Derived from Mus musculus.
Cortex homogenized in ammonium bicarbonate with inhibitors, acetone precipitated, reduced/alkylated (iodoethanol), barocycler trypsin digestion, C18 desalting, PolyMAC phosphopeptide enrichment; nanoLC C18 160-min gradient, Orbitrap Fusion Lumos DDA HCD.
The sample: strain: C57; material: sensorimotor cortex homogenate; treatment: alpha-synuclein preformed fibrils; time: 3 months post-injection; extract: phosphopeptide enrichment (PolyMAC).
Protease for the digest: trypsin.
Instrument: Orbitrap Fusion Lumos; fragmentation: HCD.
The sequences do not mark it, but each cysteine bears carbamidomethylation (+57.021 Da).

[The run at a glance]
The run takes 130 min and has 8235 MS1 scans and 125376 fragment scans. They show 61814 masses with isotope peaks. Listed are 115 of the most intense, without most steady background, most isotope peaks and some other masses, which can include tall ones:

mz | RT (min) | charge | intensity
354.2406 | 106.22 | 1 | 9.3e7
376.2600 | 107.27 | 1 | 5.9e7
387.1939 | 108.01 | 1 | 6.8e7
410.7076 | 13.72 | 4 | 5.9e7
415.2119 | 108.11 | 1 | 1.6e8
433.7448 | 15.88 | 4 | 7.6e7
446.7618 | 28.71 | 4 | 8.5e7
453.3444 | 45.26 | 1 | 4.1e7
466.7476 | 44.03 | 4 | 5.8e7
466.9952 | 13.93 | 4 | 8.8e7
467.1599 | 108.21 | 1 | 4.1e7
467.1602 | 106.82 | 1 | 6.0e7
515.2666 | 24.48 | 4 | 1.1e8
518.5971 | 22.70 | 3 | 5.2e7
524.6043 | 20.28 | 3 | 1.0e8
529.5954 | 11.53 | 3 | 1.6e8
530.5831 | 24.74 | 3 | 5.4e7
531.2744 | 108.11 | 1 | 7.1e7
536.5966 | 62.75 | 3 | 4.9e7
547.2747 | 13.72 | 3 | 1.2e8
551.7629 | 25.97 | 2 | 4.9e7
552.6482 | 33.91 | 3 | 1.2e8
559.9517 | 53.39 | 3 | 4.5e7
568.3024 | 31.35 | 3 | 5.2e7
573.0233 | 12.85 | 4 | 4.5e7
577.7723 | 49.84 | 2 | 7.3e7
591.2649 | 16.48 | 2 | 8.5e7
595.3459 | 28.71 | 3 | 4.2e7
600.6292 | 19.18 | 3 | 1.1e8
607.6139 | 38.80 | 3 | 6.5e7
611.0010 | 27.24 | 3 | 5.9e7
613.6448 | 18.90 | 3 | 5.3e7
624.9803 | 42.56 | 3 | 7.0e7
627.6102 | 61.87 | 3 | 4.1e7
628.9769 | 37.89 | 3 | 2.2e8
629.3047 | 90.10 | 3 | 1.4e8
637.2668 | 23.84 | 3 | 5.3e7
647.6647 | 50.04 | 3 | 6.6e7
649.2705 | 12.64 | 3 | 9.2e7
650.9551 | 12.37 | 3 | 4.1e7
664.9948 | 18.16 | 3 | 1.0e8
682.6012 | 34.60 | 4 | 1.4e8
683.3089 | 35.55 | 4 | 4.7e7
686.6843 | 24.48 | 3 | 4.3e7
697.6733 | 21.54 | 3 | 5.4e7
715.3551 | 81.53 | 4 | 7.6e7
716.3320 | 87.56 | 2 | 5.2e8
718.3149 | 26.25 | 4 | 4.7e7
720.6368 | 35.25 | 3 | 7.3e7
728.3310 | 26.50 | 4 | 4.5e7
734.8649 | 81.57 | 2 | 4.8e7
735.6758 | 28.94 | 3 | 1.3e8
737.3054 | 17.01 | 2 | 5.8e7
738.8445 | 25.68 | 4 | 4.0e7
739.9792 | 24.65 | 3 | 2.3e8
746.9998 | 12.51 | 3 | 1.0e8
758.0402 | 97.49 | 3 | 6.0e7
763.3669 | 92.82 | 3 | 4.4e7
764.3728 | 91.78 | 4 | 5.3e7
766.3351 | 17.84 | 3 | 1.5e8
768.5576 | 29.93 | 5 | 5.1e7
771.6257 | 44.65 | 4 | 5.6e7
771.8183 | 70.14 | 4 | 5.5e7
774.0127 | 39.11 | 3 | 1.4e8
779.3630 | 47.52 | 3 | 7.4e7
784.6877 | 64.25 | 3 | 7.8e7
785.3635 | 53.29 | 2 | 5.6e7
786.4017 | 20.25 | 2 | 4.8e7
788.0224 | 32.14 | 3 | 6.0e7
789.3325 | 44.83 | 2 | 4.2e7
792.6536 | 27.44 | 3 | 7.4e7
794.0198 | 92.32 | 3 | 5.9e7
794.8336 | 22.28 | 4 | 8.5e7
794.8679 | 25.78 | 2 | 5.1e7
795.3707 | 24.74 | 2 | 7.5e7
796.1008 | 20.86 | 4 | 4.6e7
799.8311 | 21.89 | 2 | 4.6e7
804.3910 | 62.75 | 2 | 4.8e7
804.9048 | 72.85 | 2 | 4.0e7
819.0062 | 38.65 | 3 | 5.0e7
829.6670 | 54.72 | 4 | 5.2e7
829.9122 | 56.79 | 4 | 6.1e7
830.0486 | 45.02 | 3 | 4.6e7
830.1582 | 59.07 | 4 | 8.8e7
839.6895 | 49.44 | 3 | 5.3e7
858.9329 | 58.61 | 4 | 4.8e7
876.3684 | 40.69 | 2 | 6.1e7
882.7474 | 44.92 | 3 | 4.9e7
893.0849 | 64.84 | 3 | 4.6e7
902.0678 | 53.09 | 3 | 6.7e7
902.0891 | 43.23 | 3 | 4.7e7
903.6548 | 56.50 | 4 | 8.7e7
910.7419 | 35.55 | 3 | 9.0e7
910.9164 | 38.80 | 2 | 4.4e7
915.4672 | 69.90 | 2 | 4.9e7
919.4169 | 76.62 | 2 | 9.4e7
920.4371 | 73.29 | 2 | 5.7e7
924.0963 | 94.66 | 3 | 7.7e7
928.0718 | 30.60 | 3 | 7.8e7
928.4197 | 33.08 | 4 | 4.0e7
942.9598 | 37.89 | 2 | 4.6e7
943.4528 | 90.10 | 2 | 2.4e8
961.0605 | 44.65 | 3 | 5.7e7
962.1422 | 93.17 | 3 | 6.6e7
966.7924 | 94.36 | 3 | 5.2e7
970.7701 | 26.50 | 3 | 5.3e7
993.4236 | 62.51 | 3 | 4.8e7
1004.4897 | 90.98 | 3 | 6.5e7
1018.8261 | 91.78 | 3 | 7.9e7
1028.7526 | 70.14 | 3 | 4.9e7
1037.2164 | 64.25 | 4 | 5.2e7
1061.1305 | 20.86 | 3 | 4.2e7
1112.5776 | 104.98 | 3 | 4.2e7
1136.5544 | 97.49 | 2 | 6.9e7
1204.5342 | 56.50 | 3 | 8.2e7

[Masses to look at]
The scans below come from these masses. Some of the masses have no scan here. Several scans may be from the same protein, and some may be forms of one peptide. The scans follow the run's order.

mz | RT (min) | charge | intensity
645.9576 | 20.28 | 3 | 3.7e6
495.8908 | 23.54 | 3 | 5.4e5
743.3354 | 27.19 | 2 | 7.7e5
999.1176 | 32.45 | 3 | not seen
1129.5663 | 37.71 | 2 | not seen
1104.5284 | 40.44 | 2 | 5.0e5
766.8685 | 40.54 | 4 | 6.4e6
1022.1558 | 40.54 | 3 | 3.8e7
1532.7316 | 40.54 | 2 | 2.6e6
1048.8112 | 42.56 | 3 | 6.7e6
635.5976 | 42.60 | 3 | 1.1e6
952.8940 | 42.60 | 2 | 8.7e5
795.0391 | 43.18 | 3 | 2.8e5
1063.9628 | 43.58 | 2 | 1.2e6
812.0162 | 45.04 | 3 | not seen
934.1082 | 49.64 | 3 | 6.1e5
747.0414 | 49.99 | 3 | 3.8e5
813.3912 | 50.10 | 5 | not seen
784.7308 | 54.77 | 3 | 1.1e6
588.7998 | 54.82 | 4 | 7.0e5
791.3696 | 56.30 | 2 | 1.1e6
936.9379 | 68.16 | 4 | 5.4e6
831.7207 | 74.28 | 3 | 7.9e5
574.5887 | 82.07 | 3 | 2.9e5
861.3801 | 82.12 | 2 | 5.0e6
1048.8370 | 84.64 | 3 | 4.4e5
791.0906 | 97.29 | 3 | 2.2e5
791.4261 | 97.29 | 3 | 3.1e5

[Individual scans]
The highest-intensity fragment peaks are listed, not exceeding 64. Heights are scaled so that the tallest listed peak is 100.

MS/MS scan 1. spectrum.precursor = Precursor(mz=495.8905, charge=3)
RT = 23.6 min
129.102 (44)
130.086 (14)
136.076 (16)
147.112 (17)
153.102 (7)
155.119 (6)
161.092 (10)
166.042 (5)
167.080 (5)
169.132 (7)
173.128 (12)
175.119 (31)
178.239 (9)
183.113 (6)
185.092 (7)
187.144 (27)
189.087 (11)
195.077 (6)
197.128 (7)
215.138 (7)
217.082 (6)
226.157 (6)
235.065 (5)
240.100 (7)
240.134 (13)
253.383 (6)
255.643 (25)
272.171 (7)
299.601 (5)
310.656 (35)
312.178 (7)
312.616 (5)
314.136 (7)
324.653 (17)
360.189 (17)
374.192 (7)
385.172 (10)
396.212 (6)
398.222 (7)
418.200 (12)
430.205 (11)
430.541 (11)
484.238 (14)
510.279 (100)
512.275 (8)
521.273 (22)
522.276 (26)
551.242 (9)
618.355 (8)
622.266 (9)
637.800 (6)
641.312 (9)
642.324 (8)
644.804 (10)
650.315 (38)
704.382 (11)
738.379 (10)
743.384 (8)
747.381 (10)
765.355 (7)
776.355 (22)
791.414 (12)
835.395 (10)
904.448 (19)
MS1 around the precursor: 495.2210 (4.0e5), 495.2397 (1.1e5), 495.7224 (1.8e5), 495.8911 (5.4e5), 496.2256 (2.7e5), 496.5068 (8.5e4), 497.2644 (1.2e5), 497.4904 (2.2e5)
What each peak is:
- 175.119: y1
- 312.178: y2
- 510.279: y4
- 255.643: y4²⁺
- 641.312: y5
- 738.379: y6
- 197.128: b2
- 484.238: b5
- 904.448: y8-H3PO4
- 644.804: y12-H3PO4²⁺
- 650.315: b7-H3PO4
- 169.132: a2
- 314.136: internal PSE
- 385.172: internal PSEA
Interpretation: VPSEAPS(ph)PMPTHR
Chance of being right: 99%

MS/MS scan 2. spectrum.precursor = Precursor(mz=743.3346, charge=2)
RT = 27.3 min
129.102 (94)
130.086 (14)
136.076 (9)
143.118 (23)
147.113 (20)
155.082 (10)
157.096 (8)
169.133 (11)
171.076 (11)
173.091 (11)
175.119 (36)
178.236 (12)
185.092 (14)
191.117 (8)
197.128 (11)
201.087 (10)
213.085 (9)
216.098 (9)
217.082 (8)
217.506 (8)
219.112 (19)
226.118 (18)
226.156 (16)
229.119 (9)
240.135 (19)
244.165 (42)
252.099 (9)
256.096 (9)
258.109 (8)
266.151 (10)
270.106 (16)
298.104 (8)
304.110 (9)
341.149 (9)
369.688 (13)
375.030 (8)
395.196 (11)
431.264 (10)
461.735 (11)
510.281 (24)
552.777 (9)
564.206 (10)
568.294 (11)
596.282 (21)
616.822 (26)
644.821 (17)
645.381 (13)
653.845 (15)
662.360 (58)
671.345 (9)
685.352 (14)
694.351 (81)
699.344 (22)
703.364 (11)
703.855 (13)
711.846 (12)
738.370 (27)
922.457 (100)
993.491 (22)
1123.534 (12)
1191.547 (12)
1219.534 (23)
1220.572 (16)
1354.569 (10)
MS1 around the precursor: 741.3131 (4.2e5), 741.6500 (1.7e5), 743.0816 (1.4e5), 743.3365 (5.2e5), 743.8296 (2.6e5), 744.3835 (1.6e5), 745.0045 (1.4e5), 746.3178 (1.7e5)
The same neutral mass as scan 1, in a different charge state, but 4 min later. A modification may sit on another residue here, which would move the fragments between the two sites. Recurring here: scan 1's b2, y1, y4 and y6.
What each peak is:
- 175.119: y1
- 510.281: y4
- 738.370: y6
- 369.688: y6²⁺
- 922.457: y8
- 461.735: y8²⁺
- 993.491: y9
- 197.128: b2
- 564.206: b5
- 1191.547: y11-H3PO4
- 596.282: y11-H3PO4²⁺
- 266.151: b3-H3PO4
- 395.196: b4-H3PO4
- 169.133: a2
- 694.351: precursor-H3PO4²⁺
Interpretation: VPS(ph)EAPSPMPTHR
Chance of being right: 99%

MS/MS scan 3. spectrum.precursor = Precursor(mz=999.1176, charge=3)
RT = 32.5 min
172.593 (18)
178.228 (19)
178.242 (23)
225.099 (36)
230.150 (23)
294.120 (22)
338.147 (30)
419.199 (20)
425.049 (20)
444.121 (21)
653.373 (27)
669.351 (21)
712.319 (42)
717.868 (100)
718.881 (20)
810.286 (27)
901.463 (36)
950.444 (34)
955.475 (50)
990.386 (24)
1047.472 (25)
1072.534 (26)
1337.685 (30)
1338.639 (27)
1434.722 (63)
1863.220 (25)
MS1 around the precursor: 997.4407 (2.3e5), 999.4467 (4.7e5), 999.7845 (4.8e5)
What each peak is:
- 653.373: y5
- 1337.685: y11
- 669.351: y11²⁺
- 1434.722: y12
- 717.868: y12²⁺
- 225.099: b2
- 294.120: b3-H3PO4
- 810.286: b7-H3PO4
- 230.150: internal TK
Interpretation: SHS(ph)PTHT(ph)PTPETKPPTEDELHQQIK
Chance of being right: 45%
Could also be: SHS(ph)PTHTPT(ph)PETKPPTEDELHQQIK, 20%; SHS(ph)PT(ph)HTPTPETKPPTEDELHQQIK, 10%; SHS(ph)PTHTPTPET(ph)KPPTEDELHQQIK, 5%

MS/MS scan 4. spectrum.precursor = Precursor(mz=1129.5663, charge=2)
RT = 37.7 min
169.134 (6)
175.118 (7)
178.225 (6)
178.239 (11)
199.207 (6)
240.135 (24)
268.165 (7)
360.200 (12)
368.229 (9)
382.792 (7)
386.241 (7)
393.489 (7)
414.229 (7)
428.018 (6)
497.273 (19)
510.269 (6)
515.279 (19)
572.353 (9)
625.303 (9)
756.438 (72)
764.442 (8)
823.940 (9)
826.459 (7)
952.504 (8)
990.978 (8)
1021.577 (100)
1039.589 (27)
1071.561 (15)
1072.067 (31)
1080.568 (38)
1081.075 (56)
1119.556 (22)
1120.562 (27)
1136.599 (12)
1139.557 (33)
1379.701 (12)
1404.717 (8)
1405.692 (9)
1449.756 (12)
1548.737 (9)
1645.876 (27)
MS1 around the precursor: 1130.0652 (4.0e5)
What each peak is:
- 175.118: y1
- 360.200: y3
- 572.353: y5
- 756.438: y7
- 1119.556: y10
- 386.241: b3
- 515.279: b4
- 1021.577: y10-H3PO4
- 1136.599: y11-H3PO4
- 1449.756: y14-H3PO4
- 1645.876: y16-H3PO4
- 240.135: b2-H2O
- 368.229: b3-H2O
- 497.273: b4-H2O
- 1404.717: b13-H3PO4
- 1080.568: precursor-H3PO4²⁺
- 1120.562: precursor-H2O²⁺
- 268.165: internal PVA
- 510.269: internal PVANQ
- 1081.075: precursor-H3PO4²⁺+i
Interpretation: EKKEPVANQDPVS(ph)PSLVQGR
Chance of being right: 90%

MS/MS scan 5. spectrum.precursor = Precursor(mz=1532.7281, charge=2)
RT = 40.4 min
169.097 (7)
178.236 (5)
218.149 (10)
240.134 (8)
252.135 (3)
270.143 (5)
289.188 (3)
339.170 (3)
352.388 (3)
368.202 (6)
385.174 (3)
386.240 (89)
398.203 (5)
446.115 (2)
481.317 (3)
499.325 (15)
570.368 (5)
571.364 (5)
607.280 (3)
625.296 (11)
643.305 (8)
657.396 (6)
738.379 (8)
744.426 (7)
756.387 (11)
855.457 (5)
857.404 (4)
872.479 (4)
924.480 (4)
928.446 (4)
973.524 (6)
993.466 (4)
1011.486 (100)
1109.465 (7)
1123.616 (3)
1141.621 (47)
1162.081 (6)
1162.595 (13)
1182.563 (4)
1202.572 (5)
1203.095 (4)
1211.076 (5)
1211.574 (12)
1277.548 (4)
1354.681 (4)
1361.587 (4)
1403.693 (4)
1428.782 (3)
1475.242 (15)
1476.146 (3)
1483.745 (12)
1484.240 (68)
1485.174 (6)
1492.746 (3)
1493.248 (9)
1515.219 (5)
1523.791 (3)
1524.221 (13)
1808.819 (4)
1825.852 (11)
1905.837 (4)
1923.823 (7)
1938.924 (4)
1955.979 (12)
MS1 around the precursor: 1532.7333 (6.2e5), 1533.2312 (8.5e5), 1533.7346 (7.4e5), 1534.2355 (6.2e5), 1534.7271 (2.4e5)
What each peak is:
- 218.149: y2
- 289.188: y3
- 386.240: y4
- 499.325: y5
- 570.368: y6
- 657.396: y7
- 744.426: y8
- 872.479: y9
- 973.524: y10
- 1141.621: y12
- 1428.782: y15
- 1955.979: y20
- 1182.563: y23²⁺
- 1211.076: y24²⁺
- 857.404: b9
- 928.446: b10
- 1109.465: b11
- 1277.548: b13
- 1923.823: b19
- 855.457: y9-NH3
- 1123.616: y12-H2O
- 1162.081: y24-H3PO4²⁺
- 1202.572: y24-NH3²⁺
- 339.170: b4-H2O
- 1011.486: b11-H3PO4
- 1361.587: b14-NH3
- 1825.852: b19-H3PO4
- 1905.837: b19-H2O
- 1483.745: precursor-H3PO4²⁺
- 1524.221: precursor-NH3²⁺
- 169.097: internal PA
- 240.134: internal PAA
- 252.135: internal ATP-H2O
- 270.143: internal ATP
- 385.174: internal PATD
- 398.203: internal PATQ
- 1211.574: y24²⁺+i
Interpretation: SATPATDGRAT(ph)PATEESTVPATQSSALPAAK
Chance of being right: 98%

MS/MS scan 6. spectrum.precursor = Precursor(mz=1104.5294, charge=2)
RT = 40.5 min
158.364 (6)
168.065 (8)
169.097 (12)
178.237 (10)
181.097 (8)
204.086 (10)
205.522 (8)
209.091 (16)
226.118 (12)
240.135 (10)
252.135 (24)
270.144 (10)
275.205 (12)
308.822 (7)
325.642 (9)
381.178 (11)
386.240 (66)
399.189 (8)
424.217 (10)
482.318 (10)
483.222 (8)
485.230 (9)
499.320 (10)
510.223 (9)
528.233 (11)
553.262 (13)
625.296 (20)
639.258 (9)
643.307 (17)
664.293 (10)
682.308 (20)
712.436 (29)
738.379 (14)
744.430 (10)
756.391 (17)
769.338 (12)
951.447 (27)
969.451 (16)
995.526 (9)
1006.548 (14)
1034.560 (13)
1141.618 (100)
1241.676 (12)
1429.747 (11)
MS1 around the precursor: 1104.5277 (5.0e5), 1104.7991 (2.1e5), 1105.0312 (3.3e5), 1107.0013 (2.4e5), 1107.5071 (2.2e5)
What each peak is:
- 386.240: y4
- 499.320: y5
- 744.430: y8
- 1141.618: y12
- 270.144: b3
- 252.135: b3-H2O
- 424.217: b5-H2O
- 553.262: b6-H2O
- 682.308: b7-H2O
- 769.338: b8-H3PO4
- 969.451: b10-H3PO4
- 169.097: internal PA
- 240.135: internal PAA
- 399.189: internal PATE
Interpretation: ATPATEES(ph)TVPATQSSALPAAK
Chance of being right: 40%
Could also be: ATPAT(ph)EESTVPATQSSALPAAK, 25%; ATPATEEST(ph)VPATQSSALPAAK, 15%; AT(ph)PATEESTVPATQSSALPAAK, 5%

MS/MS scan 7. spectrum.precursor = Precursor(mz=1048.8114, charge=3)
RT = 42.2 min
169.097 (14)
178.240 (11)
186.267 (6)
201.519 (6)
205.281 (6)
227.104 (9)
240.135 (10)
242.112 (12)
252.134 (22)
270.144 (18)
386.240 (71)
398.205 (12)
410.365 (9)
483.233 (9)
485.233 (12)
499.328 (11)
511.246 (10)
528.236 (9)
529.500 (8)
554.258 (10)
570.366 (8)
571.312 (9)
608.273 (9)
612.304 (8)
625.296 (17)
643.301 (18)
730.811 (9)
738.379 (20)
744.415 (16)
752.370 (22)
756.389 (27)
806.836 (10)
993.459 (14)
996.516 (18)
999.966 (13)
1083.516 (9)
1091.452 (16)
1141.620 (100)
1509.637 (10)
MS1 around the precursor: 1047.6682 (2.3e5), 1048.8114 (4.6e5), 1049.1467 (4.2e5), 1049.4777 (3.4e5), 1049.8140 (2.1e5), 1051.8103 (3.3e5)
What each peak is:
- 386.240: y4
- 499.328: y5
- 570.366: y6
- 744.415: y8
- 1141.620: y12
- 571.312: y12²⁺
- 242.112: b3-H3PO4
- 511.246: b6-H3PO4
- 1091.452: b11-H3PO4
- 169.097: internal PA
- 240.135: internal PAA
- 252.134: internal PAT-H2O
- 270.144: internal PAT
- 398.205: internal PATQ
- 485.233: internal PATQS
Interpretation: SAT(ph)PATDGRAT(ph)PATEESTVPATQSSALPAAK
Chance of being right: 35%
Could also be: S(ph)ATPATDGRAT(ph)PATEESTVPATQSSALPAAK, 15%; SATPAT(ph)DGRAT(ph)PATEESTVPATQSSALPAAK, 5%; SAT(ph)PATDGRATPATEES(ph)TVPATQSSALPAAK, 5%

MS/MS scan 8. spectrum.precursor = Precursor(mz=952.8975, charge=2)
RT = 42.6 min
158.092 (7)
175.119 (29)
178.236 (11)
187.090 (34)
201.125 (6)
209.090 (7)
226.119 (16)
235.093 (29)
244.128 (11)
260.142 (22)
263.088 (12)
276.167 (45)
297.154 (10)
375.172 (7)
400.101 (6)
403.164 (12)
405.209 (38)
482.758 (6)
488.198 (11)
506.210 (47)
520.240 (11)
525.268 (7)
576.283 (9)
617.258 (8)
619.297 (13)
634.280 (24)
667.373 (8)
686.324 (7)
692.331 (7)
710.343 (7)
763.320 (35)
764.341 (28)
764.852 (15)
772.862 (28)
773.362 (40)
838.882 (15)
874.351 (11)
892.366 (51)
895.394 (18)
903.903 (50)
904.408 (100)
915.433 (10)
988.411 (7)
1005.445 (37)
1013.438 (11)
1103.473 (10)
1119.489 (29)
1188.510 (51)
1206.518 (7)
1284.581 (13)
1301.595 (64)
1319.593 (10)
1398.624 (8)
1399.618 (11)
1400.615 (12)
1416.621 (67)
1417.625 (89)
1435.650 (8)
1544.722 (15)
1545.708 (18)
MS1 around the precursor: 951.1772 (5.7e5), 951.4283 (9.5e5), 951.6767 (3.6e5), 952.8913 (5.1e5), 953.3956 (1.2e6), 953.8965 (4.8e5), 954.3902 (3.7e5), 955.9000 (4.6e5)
What each peak is:
- 175.119: y1
- 276.167: y2
- 405.209: y3
- 520.240: y4
- 634.280: y5
- 763.320: y6
- 892.366: y7
- 1005.445: y8
- 1119.489: y9
- 263.088: b2
- 506.210: b4
- 619.297: b5
- 158.092: y1-NH3
- 617.258: y5-NH3
- 874.351: y7-H2O
- 988.411: y8-NH3
- 1188.510: y10-H3PO4
- 1301.595: y11-H3PO4
- 1416.621: y12-H3PO4
- 1544.722: y13-H3PO4
- 772.862: y13-H3PO4²⁺
- 488.198: b4-H2O
- 915.433: b8-H3PO4
- 235.093: a2
- 903.903: precursor-H3PO4²⁺
- 244.128: internal KD
- 260.142: internal MK
- 375.172: internal MKD
- 773.362: y13-H3PO4²⁺+i
- 904.408: precursor-H3PO4²⁺+i
- 1417.625: y12-H3PO4+i
Interpretation: MMKDIS(ph)NLEENDETR
Chance of being right: 99%

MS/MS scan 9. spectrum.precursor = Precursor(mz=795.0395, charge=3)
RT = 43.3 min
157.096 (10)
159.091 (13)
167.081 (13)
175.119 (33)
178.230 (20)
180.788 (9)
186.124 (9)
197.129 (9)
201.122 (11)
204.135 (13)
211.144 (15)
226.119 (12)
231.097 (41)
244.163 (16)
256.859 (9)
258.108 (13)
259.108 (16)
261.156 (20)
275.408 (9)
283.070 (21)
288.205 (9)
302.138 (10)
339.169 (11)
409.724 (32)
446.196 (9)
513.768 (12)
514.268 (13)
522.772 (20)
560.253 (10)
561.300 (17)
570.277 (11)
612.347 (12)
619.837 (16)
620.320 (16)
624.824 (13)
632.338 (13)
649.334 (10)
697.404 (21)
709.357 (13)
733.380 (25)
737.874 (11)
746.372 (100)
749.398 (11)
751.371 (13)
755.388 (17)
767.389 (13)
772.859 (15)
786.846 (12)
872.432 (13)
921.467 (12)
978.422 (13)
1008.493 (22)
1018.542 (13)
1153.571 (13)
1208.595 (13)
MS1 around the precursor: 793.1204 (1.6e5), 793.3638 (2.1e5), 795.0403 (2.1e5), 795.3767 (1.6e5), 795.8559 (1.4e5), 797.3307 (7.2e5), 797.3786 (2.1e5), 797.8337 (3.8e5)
What each peak is:
- 261.156: y2
- 561.300: y5
- 632.338: y6
- 733.380: y7
- 921.467: y9
- 1008.493: y10
- 211.144: b2
- 767.389: b8-H3PO4
Interpretation: LPVSVDSS(ph)PPTAGSSSTTASNVNK
Chance of being right: 50%
Could also be: LPVSVDS(ph)SPPTAGSSSTTASNVNK, 15%; LPVS(ph)VDSSPPTAGSSSTTASNVNK, 10%; LPVSVDSSPPTAGS(ph)SSTTASNVNK, 5%

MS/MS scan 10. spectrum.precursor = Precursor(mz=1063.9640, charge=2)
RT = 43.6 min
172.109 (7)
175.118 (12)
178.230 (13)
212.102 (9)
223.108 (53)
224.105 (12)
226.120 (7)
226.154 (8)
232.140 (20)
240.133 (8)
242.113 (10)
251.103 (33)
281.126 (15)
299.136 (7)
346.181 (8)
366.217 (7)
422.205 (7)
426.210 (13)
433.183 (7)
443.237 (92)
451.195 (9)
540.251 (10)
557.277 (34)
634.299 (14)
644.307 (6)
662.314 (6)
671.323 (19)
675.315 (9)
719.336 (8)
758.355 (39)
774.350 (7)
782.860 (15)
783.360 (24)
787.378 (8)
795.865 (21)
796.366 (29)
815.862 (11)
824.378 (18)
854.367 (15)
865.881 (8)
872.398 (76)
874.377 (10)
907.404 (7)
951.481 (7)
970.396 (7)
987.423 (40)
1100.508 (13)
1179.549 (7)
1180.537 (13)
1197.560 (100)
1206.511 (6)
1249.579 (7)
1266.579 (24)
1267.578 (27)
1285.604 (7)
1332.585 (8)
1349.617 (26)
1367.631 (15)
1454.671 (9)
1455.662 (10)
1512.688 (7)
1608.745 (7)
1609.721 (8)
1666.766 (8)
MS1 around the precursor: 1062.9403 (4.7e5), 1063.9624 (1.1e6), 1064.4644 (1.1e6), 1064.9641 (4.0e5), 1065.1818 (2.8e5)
What each peak is:
- 175.118: y1
- 232.140: y2
- 346.181: y3
- 443.237: y4
- 557.277: y5
- 671.323: y6
- 758.355: y7
- 872.398: y8
- 987.423: y9
- 1100.508: y10
- 1197.560: y11
- 251.103: b2
- 662.314: b7
- 426.210: y4-NH3
- 540.251: y5-NH3
- 970.396: y9-NH3
- 1179.549: y11-H2O
- 1180.537: y11-NH3
- 1266.579: y12-H3PO4
- 1367.631: y13-H3PO4
- 1454.671: y14-H3PO4
- 1608.745: y16-H3PO4
- 644.307: b7-H2O
- 223.108: a2
- 212.102: internal NP
- 224.105: internal PGS-H2O
- 242.113: internal PGS
- 299.136: internal GPGS
- 1267.578: y12-H3PO4+i
Interpretation: SYLGPGSTS(ph)PLDNSNNPNGR
Chance of being right: 98%

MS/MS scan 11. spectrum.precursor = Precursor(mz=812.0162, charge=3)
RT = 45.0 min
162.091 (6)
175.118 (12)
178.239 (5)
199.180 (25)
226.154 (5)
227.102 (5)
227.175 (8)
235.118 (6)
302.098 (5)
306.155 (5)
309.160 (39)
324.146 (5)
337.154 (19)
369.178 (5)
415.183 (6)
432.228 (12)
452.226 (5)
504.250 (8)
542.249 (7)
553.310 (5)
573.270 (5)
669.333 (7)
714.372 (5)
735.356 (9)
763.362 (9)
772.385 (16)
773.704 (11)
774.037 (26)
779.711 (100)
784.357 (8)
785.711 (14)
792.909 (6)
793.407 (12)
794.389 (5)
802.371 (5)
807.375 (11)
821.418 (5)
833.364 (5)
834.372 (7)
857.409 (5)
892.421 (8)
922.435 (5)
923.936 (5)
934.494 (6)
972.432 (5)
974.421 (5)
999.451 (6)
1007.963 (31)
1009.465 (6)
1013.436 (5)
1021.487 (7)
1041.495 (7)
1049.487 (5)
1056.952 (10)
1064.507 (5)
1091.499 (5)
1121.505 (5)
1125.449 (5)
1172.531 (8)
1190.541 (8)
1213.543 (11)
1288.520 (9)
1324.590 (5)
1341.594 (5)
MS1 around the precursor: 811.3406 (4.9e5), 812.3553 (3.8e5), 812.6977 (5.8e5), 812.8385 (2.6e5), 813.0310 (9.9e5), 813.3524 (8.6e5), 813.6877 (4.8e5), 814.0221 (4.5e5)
What each peak is:
- 432.228: y4
- 833.364: y8
- 1013.436: y19²⁺
- 669.333: b6
- 452.226: b8²⁺
- 834.372: y17-H3PO4²⁺
Interpretation: DGVHFLPHASSSAQS(ph)PCGSPGMK
Chance of being right: 50%

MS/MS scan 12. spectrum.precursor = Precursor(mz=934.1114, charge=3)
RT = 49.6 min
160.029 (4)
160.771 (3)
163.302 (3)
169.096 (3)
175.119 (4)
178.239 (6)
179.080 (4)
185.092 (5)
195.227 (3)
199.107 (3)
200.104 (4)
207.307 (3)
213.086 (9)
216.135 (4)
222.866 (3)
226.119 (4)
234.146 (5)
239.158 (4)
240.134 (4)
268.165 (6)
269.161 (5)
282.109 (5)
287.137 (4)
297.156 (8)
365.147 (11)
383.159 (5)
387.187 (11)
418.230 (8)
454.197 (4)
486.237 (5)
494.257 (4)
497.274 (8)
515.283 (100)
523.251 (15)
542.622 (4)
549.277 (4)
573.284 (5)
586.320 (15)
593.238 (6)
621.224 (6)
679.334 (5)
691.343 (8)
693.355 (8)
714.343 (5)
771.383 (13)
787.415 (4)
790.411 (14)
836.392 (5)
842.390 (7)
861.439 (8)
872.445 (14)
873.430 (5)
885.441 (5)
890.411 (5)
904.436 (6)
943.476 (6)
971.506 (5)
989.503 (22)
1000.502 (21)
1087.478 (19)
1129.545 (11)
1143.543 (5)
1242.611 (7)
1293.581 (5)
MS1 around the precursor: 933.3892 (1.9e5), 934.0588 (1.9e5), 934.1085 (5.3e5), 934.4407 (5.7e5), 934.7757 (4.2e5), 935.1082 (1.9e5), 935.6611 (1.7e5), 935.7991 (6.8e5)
What each peak is:
- 234.146: y2
- 418.230: y4
- 515.283: y5
- 586.320: y6
- 872.445: y9
- 943.476: y10
- 1000.502: y11
- 1129.545: y12
- 1242.611: y13
- 621.224: b6
- 1087.478: b11
- 216.135: y2-H2O
- 497.274: y5-H2O
- 297.156: b4-H3PO4
- 523.251: b6-H3PO4
- 691.343: b8-H3PO4
- 790.411: b9-H3PO4
- 861.439: b10-H3PO4
- 989.503: b11-H3PO4
- 169.096: internal PA
- 185.092: internal PS
- 200.104: internal AQ
- 213.086: internal PD
- 226.119: internal QP
- 268.165: internal PAV
- 287.137: internal TGQ
- 494.257: internal PEPAV
Interpretation: AAAT(ph)PEPAVAQPDSTALEGATGQAPPSSK
Chance of being right: 99%

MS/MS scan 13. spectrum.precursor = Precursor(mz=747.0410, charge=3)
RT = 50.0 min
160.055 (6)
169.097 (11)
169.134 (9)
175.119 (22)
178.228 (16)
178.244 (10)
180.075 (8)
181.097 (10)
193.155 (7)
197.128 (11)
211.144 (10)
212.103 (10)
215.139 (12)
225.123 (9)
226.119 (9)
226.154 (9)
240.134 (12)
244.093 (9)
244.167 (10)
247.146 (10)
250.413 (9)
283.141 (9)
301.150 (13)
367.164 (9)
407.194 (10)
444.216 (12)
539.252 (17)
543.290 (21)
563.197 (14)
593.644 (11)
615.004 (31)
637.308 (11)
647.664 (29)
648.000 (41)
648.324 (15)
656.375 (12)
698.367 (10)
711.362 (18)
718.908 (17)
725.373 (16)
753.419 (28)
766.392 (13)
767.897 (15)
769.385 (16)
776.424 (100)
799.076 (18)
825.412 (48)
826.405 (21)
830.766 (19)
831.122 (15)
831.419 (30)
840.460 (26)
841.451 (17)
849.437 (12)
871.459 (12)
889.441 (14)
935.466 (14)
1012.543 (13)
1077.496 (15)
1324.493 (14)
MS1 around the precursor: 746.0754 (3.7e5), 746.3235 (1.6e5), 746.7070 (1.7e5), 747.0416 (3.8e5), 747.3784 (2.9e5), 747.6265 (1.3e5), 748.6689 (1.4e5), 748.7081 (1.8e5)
What each peak is:
- 175.119: y1
- 444.216: y4
- 543.290: y5
- 656.375: y6
- 753.419: y7
- 840.460: y8
- 1012.543: y10
- 240.134: b3-H2O
- 889.441: b18-NH3²⁺
Interpretation: LGSTTVGSKS(ph)EVTASPLVGPDR selected as M+1
Chance of being right: 30%
Could also be: LGS(ph)TTVGSKSEVTASPLVGPDR selected as M+1, 25%; LGSTTVGS(ph)KSEVTASPLVGPDR selected as M+1, 15%; LGSTT(ph)VGSKSEVTASPLVGPDR selected as M+1, 10%

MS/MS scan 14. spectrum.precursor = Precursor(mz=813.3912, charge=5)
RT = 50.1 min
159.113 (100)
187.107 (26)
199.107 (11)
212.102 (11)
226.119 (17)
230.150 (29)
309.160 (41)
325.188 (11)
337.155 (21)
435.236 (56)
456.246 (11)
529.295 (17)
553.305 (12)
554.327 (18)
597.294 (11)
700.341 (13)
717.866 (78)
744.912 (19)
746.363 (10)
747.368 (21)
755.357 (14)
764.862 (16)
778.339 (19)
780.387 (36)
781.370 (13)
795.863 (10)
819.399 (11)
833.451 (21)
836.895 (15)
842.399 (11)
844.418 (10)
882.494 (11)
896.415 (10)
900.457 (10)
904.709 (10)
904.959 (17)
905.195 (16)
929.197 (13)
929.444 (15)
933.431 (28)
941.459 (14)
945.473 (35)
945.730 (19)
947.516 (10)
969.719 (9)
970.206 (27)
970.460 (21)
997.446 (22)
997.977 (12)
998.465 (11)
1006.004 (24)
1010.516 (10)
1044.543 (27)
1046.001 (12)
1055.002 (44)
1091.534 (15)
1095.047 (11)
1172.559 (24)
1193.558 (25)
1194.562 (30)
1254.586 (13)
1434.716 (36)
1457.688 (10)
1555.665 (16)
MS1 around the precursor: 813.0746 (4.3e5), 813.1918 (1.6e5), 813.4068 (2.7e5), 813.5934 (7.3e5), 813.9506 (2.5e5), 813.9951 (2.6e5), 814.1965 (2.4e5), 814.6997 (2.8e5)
What each peak is:
- 1010.516: y8
- 1434.716: y12
- 717.866: y12²⁺
- 945.473: y16²⁺
- 1044.543: y18²⁺
- 1095.047: y19²⁺
- 187.107: b2
- 819.399: b15-H3PO4²⁺
- 159.113: a2
- 456.246: internal PETK
Interpretation: SVYGLQNDIRSHS(ph)PTHTPTPETKPPTEDELHQQIK selected as M+2
Chance of being right: 30%
Could also be: SVYGLQNDIRSHSPT(ph)HTPTPETKPPTEDELHQQIK selected as M+2, 10%; SVY(ph)GLQNDIRSHSPTHTPTPETKPPTEDELHQQIK selected as M+2, 10%; SVYGLQNDIRS(ph)HSPTHTPTPETKPPTEDELHQQIK selected as M+2, 5%

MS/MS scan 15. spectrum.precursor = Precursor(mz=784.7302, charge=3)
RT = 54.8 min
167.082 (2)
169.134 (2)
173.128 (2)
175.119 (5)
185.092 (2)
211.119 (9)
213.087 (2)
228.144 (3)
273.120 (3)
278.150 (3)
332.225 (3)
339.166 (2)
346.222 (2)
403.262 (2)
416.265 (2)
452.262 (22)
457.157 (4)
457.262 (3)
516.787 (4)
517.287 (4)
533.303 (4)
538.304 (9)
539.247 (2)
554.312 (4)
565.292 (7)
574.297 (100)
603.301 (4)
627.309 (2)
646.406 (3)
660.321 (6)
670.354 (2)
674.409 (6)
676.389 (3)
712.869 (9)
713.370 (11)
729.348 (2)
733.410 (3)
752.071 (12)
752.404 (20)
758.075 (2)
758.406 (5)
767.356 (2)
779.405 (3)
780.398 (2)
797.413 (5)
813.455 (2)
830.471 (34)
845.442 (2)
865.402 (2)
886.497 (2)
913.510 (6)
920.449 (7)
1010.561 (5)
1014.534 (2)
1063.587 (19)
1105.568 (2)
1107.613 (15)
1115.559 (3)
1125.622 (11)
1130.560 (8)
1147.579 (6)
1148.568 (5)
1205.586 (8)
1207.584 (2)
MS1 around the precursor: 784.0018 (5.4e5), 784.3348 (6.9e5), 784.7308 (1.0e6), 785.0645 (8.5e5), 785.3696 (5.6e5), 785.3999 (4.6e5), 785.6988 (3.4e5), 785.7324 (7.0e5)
What each peak is:
- 175.119: y1
- 533.303: y5
- 733.410: y7
- 830.471: y8
- 1205.586: y11
- 603.301: y11²⁺
- 228.144: b2
- 346.222: b6²⁺
- 452.262: b8²⁺
- 516.787: b9²⁺
- 1147.579: b10
- 574.297: b10²⁺
- 813.455: y8-NH3
- 913.510: y9-H3PO4
- 457.262: y9-H3PO4²⁺
- 1010.561: y10-H3PO4
- 1107.613: y11-H3PO4
- 554.312: y11-H3PO4²⁺
- 211.119: b2-NH3
- 674.409: b6-NH3
- 886.497: b8-NH3
- 1014.534: b9-H2O
- 1130.560: b10-NH3
- 565.292: b10-H2O²⁺
- 712.869: b13-H3PO4²⁺
- 752.071: precursor-H3PO4³⁺
- 167.082: internal PS-H2O
- 185.092: internal PS
- 213.087: internal PD
- 457.157: internal PDED
- 517.287: b9²⁺+i
- 713.370: b13-H3PO4²⁺+i
- 752.404: precursor-H3PO4³⁺+i
Interpretation: ARPRPLPDEDPPT(ph)PSIASLSR
Chance of being right: 99%

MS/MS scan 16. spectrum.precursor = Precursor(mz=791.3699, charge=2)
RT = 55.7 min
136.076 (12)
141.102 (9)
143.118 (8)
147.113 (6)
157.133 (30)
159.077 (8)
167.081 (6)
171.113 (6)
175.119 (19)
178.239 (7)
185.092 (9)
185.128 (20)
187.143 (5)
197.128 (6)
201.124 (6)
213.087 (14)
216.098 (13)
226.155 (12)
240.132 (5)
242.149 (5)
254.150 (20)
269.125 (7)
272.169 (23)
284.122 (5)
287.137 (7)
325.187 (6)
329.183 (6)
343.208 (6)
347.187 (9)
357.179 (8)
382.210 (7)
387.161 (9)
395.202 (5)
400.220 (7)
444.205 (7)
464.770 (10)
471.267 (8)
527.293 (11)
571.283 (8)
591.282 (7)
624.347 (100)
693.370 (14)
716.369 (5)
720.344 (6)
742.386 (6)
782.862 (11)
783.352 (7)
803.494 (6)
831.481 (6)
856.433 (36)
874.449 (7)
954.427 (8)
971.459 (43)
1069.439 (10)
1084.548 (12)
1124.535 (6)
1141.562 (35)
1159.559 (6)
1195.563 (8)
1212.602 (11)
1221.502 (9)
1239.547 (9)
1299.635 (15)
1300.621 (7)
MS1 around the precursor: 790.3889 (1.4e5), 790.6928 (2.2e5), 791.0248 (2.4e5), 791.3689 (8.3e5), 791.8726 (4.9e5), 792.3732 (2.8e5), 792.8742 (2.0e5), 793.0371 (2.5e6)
What each peak is:
- 175.119: y1
- 272.169: y2
- 343.208: y3
- 527.293: y5
- 624.347: y6
- 954.427: y8
- 1069.439: y9
- 185.128: b2
- 400.220: b5
- 1239.547: b12
- 693.370: y7-H3PO4
- 347.187: y7-H3PO4²⁺
- 856.433: y8-H3PO4
- 971.459: y9-H3PO4
- 1084.548: y10-H3PO4
- 571.283: y11-H3PO4²⁺
- 1299.635: y13-H3PO4
- 254.150: b3-H2O
- 325.187: b4-H2O
- 382.210: b5-H2O
- 1141.562: b12-H3PO4
- 1221.502: b12-H2O
- 1212.602: b13-H3PO4
- 157.133: a2
- 742.386: precursor-H3PO4²⁺
- 782.862: precursor-NH3²⁺
- 143.118: internal GL-CO
- 159.077: internal SA
- 167.081: internal PS-H2O
- 171.113: internal GL
- 185.092: internal PS
- 201.124: internal LS
- 216.098: internal SAG
- 242.149: internal AGL
- 329.183: internal LSAG
- 357.179: internal AGLD
- 136.076: immonium Y
Interpretation: ALSAGLDYS(ph)PPSAPR
Chance of being right: 99%

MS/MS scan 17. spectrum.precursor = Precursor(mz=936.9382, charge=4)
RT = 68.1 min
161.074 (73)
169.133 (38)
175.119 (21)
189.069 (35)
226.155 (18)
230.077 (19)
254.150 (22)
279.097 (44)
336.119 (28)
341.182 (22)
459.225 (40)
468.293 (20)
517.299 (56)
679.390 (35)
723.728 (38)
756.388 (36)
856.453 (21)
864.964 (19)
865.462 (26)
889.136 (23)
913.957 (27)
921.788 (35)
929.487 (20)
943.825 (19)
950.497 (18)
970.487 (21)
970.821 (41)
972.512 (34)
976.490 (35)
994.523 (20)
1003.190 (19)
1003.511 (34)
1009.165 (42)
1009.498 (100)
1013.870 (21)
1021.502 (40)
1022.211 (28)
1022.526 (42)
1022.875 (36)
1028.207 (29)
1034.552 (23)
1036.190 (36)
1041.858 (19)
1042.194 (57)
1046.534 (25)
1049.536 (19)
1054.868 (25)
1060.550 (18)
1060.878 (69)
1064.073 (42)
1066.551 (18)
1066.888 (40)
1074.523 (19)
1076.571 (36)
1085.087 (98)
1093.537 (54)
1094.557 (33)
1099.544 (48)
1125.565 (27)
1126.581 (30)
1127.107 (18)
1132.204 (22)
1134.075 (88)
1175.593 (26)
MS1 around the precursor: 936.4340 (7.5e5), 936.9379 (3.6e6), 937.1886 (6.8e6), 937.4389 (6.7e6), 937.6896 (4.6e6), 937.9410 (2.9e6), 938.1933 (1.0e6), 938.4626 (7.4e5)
What each peak is:
- 175.119: y1
- 468.293: y4
- 679.390: y6
- 517.299: y9²⁺
- 913.957: y17²⁺
- 1021.502: y20²⁺
- 1134.075: y22²⁺
- 756.388: y22³⁺
- 921.788: y26³⁺
- 1074.523: y30³⁺
- 1093.537: y31³⁺
- 189.069: b2
- 864.964: y17-H3PO4²⁺
- 972.512: y20-H3PO4²⁺
- 1085.087: y22-H3PO4²⁺
- 1125.565: y22-NH3²⁺
- 1175.593: y23-H3PO4²⁺
- 161.074: a2
- 254.150: internal GPV
- 336.119: internal YDG
- 459.225: internal PVFD
- 865.462: y17-H3PO4²⁺+i
Interpretation: GMYDGPVFDLTTT(ph)PKGGTPAGSTRGS(ph)PTRPNPPVR
Chance of being right: 55%
Could also be: GMYDGPVFDLTTT(ph)PKGGTPAGS(ph)TRGSPTRPNPPVR, 15%; GMYDGPVFDLTTT(ph)PKGGTPAGST(ph)RGSPTRPNPPVR, 5%; GMYDGPVFDLT(ph)TTPKGGTPAGSTRGS(ph)PTRPNPPVR, 5%

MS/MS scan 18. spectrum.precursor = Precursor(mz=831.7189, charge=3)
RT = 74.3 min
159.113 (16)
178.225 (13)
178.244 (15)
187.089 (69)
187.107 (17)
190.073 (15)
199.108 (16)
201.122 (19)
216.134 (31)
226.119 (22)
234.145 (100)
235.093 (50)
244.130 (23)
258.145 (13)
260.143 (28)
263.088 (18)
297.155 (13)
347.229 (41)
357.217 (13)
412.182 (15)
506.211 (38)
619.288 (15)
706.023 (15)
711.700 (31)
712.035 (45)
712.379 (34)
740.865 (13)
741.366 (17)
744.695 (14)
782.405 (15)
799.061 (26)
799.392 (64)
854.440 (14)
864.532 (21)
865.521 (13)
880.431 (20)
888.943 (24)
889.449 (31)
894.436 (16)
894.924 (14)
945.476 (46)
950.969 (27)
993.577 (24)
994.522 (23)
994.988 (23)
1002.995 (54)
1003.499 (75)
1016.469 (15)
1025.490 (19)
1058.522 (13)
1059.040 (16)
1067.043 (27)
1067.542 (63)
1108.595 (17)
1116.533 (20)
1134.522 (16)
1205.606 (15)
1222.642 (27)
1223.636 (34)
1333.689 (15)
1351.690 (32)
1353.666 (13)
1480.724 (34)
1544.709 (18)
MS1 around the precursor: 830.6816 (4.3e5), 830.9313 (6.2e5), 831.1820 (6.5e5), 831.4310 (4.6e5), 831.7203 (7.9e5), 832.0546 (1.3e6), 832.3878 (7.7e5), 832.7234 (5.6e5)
Against scan 8, this peptide measures about 588.35 Da heavier. The peaks in common include that scan's b2, b4 and b5. Shifted by that mass: scan 8's y2 to 864.532 (y7 here), y3 to 993.577 (y8 here), y4 to 1108.595 (y9 here), y5 to 1222.642 (y10 here), y6 to 1351.690 (y11 here).
What each peak is:
- 234.145: y2
- 347.229: y3
- 864.532: y7
- 993.577: y8
- 1108.595: y9
- 1222.642: y10
- 1351.690: y11
- 1480.724: y12
- 740.865: y12²⁺
- 854.440: y14²⁺
- 263.088: b2
- 506.211: b4
- 619.288: b5
- 216.134: y2-H2O
- 1205.606: y10-NH3
- 1333.689: y11-H2O
- 888.943: y15-H3PO4²⁺
- 945.476: y16-H3PO4²⁺
- 1002.995: y17-H3PO4²⁺
- 1067.043: y18-H3PO4²⁺
- 187.089: b3-H2O²⁺
- 235.093: a2
- 799.061: precursor-H3PO4³⁺
- 201.122: internal LS
- 244.130: internal KD
- 260.143: internal MK
- 741.366: y12²⁺+i
- 799.392: precursor-H3PO4³⁺+i
- 889.449: y15-H3PO4²⁺+i
- 1003.499: y17-H3PO4²⁺+i
- 1067.542: y18-H3PO4²⁺+i
- 1223.636: y10+i
Interpretation: MMKDIS(ph)NLEENDETRFILSK
Chance of being right: 99%

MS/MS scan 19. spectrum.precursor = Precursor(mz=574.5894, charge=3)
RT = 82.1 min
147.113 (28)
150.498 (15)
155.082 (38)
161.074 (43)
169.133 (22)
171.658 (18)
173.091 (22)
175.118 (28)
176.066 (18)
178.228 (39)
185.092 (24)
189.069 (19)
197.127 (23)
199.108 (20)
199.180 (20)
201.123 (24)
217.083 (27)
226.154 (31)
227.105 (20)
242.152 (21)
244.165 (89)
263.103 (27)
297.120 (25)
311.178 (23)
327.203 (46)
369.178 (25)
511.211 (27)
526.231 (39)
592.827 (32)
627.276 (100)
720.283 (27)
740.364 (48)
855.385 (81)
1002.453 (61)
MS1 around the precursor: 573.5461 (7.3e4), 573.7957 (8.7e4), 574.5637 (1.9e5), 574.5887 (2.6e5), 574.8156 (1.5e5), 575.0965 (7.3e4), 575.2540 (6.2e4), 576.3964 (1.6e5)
What each peak is:
- 147.113: y1
- 244.165: y2
- 526.231: y4
- 627.276: y5
- 740.364: y6
- 855.385: y7
- 1002.453: y8
- 189.069: b2
- 226.154: y2-H2O
- 327.203: y3-H3PO4
- 161.074: a2
- 155.082: internal GP
- 169.133: internal PV-CO
- 197.127: internal PV
- 263.103: internal FD
- 369.178: internal DGPV
Interpretation: GMYDGPVFDLTTT(ph)PK
Chance of being right: 95%

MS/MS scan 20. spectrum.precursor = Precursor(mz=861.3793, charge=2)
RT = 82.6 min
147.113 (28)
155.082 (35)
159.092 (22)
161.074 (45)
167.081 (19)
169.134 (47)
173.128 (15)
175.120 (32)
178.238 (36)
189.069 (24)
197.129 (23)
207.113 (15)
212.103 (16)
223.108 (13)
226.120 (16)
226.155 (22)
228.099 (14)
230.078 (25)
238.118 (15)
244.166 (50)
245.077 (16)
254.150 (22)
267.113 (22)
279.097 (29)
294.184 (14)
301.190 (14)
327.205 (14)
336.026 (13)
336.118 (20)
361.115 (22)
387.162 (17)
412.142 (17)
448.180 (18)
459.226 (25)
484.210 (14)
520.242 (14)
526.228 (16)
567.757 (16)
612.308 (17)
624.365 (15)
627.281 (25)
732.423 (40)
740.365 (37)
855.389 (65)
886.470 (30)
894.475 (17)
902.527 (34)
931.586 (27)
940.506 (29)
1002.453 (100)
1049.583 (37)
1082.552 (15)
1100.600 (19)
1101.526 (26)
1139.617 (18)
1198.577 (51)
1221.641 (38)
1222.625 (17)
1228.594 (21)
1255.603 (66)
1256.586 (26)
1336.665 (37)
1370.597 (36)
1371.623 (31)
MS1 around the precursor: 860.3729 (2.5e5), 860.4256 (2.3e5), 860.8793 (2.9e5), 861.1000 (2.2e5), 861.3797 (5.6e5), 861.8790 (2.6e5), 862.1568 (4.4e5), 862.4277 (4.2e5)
The same neutral mass as scan 19, at another charge and at about the same time. The peaks in common include that scan's b2, y1, y2, y4, y5, y6, y7 and y8.
What each peak is:
- 147.113: y1
- 244.166: y2
- 526.228: y4
- 627.281: y5
- 740.365: y6
- 855.389: y7
- 1002.453: y8
- 1101.526: y9
- 1198.577: y10
- 1255.603: y11
- 189.069: b2
- 226.155: y2-H2O
- 327.205: y3-H3PO4
- 1100.600: y10-H3PO4
- 161.074: a2
- 254.150: internal GPV
- 336.118: internal YDG
- 459.226: internal PVFD
Interpretation: GMYDGPVFDLTTT(ph)PK
Chance of being right: 95%

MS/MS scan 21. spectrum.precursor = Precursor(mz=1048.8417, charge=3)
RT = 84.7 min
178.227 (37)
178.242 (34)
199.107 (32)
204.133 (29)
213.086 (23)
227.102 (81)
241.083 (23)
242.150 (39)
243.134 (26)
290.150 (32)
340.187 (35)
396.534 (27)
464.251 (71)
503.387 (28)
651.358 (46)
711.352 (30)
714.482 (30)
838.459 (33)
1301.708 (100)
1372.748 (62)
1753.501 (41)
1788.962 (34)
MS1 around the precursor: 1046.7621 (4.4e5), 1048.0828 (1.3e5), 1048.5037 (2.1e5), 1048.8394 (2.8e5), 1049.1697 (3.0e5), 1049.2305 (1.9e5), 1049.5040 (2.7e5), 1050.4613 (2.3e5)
What each peak is:
- 204.133: y2
- 464.251: y4
- 1301.708: y11
- 651.358: y11²⁺
- 1372.748: y12
- 1788.962: y16
- 242.150: b2
- 711.352: b7-NH3
- 199.107: internal PE-CO
- 227.102: internal PE
- 243.134: internal EL
- 340.187: internal PEL
Interpretation: IQAGNMLGTACGT(ph)PGYVAPELLEQKPYGK selected as M+1
Chance of being right: 50%
Could also be: IQAGNMLGT(ph)ACGTPGYVAPELLEQKPYGK selected as M+1, 10%

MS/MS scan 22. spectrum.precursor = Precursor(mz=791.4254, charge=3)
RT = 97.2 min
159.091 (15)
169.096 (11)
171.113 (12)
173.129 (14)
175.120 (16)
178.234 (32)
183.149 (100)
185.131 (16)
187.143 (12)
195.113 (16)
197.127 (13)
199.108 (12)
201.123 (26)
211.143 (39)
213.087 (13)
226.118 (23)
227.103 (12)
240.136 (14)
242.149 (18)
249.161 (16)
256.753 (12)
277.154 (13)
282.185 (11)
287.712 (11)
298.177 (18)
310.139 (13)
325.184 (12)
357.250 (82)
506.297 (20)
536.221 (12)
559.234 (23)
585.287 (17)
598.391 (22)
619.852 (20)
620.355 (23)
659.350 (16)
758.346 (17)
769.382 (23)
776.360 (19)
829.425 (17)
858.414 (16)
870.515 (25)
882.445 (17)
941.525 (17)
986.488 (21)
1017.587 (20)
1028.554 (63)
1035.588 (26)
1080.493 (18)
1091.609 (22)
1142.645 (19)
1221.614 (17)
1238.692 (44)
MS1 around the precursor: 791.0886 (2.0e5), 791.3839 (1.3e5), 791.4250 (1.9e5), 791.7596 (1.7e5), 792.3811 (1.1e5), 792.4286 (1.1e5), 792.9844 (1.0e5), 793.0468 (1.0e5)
What each peak is:
- 357.250: y3
- 598.391: y6
- 941.525: y9
- 1028.554: y10
- 1238.692: y12
- 619.852: y12²⁺
- 776.360: b7
- 986.488: b9
- 282.185: b3-H2O
- 758.346: b7-H2O
- 1035.588: b10-H3PO4
- 242.149: internal IGA
- 298.177: internal PIS
- 506.297: internal PPTPI
- 620.355: y12²⁺+i
Interpretation: VIST(ph)PPTPIFPISDDIGAIPIK selected as M+1
Chance of being right: 40%
Could also be: VIS(ph)TPPTPIFPISDDIGAIPIK selected as M+1, 30%; VISTPPT(ph)PIFPISDDIGAIPIK selected as M+1, 20%

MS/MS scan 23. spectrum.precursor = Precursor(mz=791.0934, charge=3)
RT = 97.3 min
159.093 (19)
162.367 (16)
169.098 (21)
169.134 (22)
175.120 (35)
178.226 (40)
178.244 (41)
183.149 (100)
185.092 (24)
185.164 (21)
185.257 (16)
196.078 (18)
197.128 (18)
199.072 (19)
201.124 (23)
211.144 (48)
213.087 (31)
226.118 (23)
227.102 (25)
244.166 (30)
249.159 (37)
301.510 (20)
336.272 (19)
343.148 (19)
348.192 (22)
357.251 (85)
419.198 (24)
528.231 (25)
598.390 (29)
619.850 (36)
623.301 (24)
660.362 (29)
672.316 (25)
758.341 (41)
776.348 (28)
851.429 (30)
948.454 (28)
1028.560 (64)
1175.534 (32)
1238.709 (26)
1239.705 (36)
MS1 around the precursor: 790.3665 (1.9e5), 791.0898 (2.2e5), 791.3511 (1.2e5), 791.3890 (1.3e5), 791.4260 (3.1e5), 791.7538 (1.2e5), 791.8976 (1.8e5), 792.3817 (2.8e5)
What each peak is:
- 357.251: y3
- 598.390: y6
- 1028.560: y10
- 1238.709: y12
- 619.850: y12²⁺
- 776.348: b7
- 758.341: b7-H2O
- 185.164: a2
- 528.231: internal PISDD
- 1239.705: y12+i
Interpretation: VIST(ph)PPTPIFPISDDIGAIPIK
Chance of being right: 35%
Could also be: VISTPPT(ph)PIFPISDDIGAIPIK, 15%; VIS(ph)TPPTPIFPISDDIGAIPIK, 10%

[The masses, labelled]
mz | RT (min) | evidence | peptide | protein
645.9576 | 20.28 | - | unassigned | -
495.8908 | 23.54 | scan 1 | VPSEAPS(ph)PMPTHR | Slc6a17
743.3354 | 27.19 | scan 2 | VPS(ph)EAPSPMPTHR | Slc6a17
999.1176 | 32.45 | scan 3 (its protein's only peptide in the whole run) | SHS(ph)PTHT(ph)PTPETKPPTEDELHQQIK (site uncertain) | Rgs7 (rests on one peptide)
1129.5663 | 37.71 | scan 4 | EKKEPVANQDPVS(ph)PSLVQGR | Chrm2
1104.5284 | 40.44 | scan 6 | ATPATEES(ph)TVPATQSSALPAAK (site uncertain) | Camkv
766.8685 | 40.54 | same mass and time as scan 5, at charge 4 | SATPATDGRAT(ph)PATEESTVPATQSSALPAAK | Camkv
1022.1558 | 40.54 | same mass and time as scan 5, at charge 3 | SATPATDGRAT(ph)PATEESTVPATQSSALPAAK | Camkv
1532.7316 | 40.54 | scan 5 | SATPATDGRAT(ph)PATEESTVPATQSSALPAAK | Camkv
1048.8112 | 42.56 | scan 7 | SAT(ph)PATDGRAT(ph)PATEESTVPATQSSALPAAK (only a guess) | Camkv, if the peptide is right
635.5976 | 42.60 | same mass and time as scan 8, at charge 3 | MMKDIS(ph)NLEENDETR | Slc6a17
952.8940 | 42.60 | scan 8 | MMKDIS(ph)NLEENDETR | Slc6a17
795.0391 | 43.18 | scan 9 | LPVSVDSS(ph)PPTAGSSSTTASNVNK (only a guess) | Ccdc88a, if the peptide is right
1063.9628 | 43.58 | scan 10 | SYLGPGSTS(ph)PLDNSNNPNGR | Slc6a17
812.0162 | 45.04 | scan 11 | DGVHFLPHASSSAQS(ph)PCGSPGMK (uncertain) | Ccdc88a, if the peptide is right
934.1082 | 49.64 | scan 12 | AAAT(ph)PEPAVAQPDSTALEGATGQAPPSSK | Camkv
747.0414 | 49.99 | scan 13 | LGSTTVGSKS(ph)EVTASPLVGPDR selected as M+1 (only a guess) | Mark1, if the peptide is right
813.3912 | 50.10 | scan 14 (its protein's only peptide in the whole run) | SVYGLQNDIRSHS(ph)PTHTPTPETKPPTEDELHQQIK selected as M+2 (only a guess) | Rgs7, if the peptide is right (rests on one peptide)
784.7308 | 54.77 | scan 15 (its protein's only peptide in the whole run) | ARPRPLPDEDPPT(ph)PSIASLSR | Cckbr (rests on one peptide)
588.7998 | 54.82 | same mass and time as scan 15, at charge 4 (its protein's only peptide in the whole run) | ARPRPLPDEDPPT(ph)PSIASLSR | Cckbr (rests on one peptide)
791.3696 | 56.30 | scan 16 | ALSAGLDYS(ph)PPSAPR | Atxn1
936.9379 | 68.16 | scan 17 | GMYDGPVFDLTTT(ph)PKGGTPAGSTRGS(ph)PTRPNPPVR (uncertain) | Dpysl3, if the peptide is right
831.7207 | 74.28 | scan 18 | MMKDIS(ph)NLEENDETRFILSK | Slc6a17
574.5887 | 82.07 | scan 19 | GMYDGPVFDLTTT(ph)PK | Dpysl3
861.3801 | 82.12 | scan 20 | GMYDGPVFDLTTT(ph)PK | Dpysl3
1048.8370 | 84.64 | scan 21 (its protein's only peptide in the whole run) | IQAGNMLGTACGT(ph)PGYVAPELLEQKPYGK selected as M+1 (only a guess) | Pnck, if the peptide is right (rests on one peptide)
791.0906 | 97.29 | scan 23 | VIST(ph)PPTPIFPISDDIGAIPIK (only a guess) | Ptprz1, if the peptide is right
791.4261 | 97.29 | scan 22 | VIST(ph)PPTPIFPISDDIGAIPIK selected as M+1 (site uncertain) | Ptprz1

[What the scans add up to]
- Scans 1, 2, 8, 10 and 18: 4 peptides of Sodium-dependent neutral amino acid transporter SLC6A17 (Slc6a17, Q8BJI1). These scans cover residues 660-712 of its 727 residues.
- Scans 5, 6 and 12: 3 peptides of CaM kinase-like vesicle-associated protein (Camkv, Q3UHL1). These scans cover residues 436-495 of its 512 residues. Scan 7 may belong here too.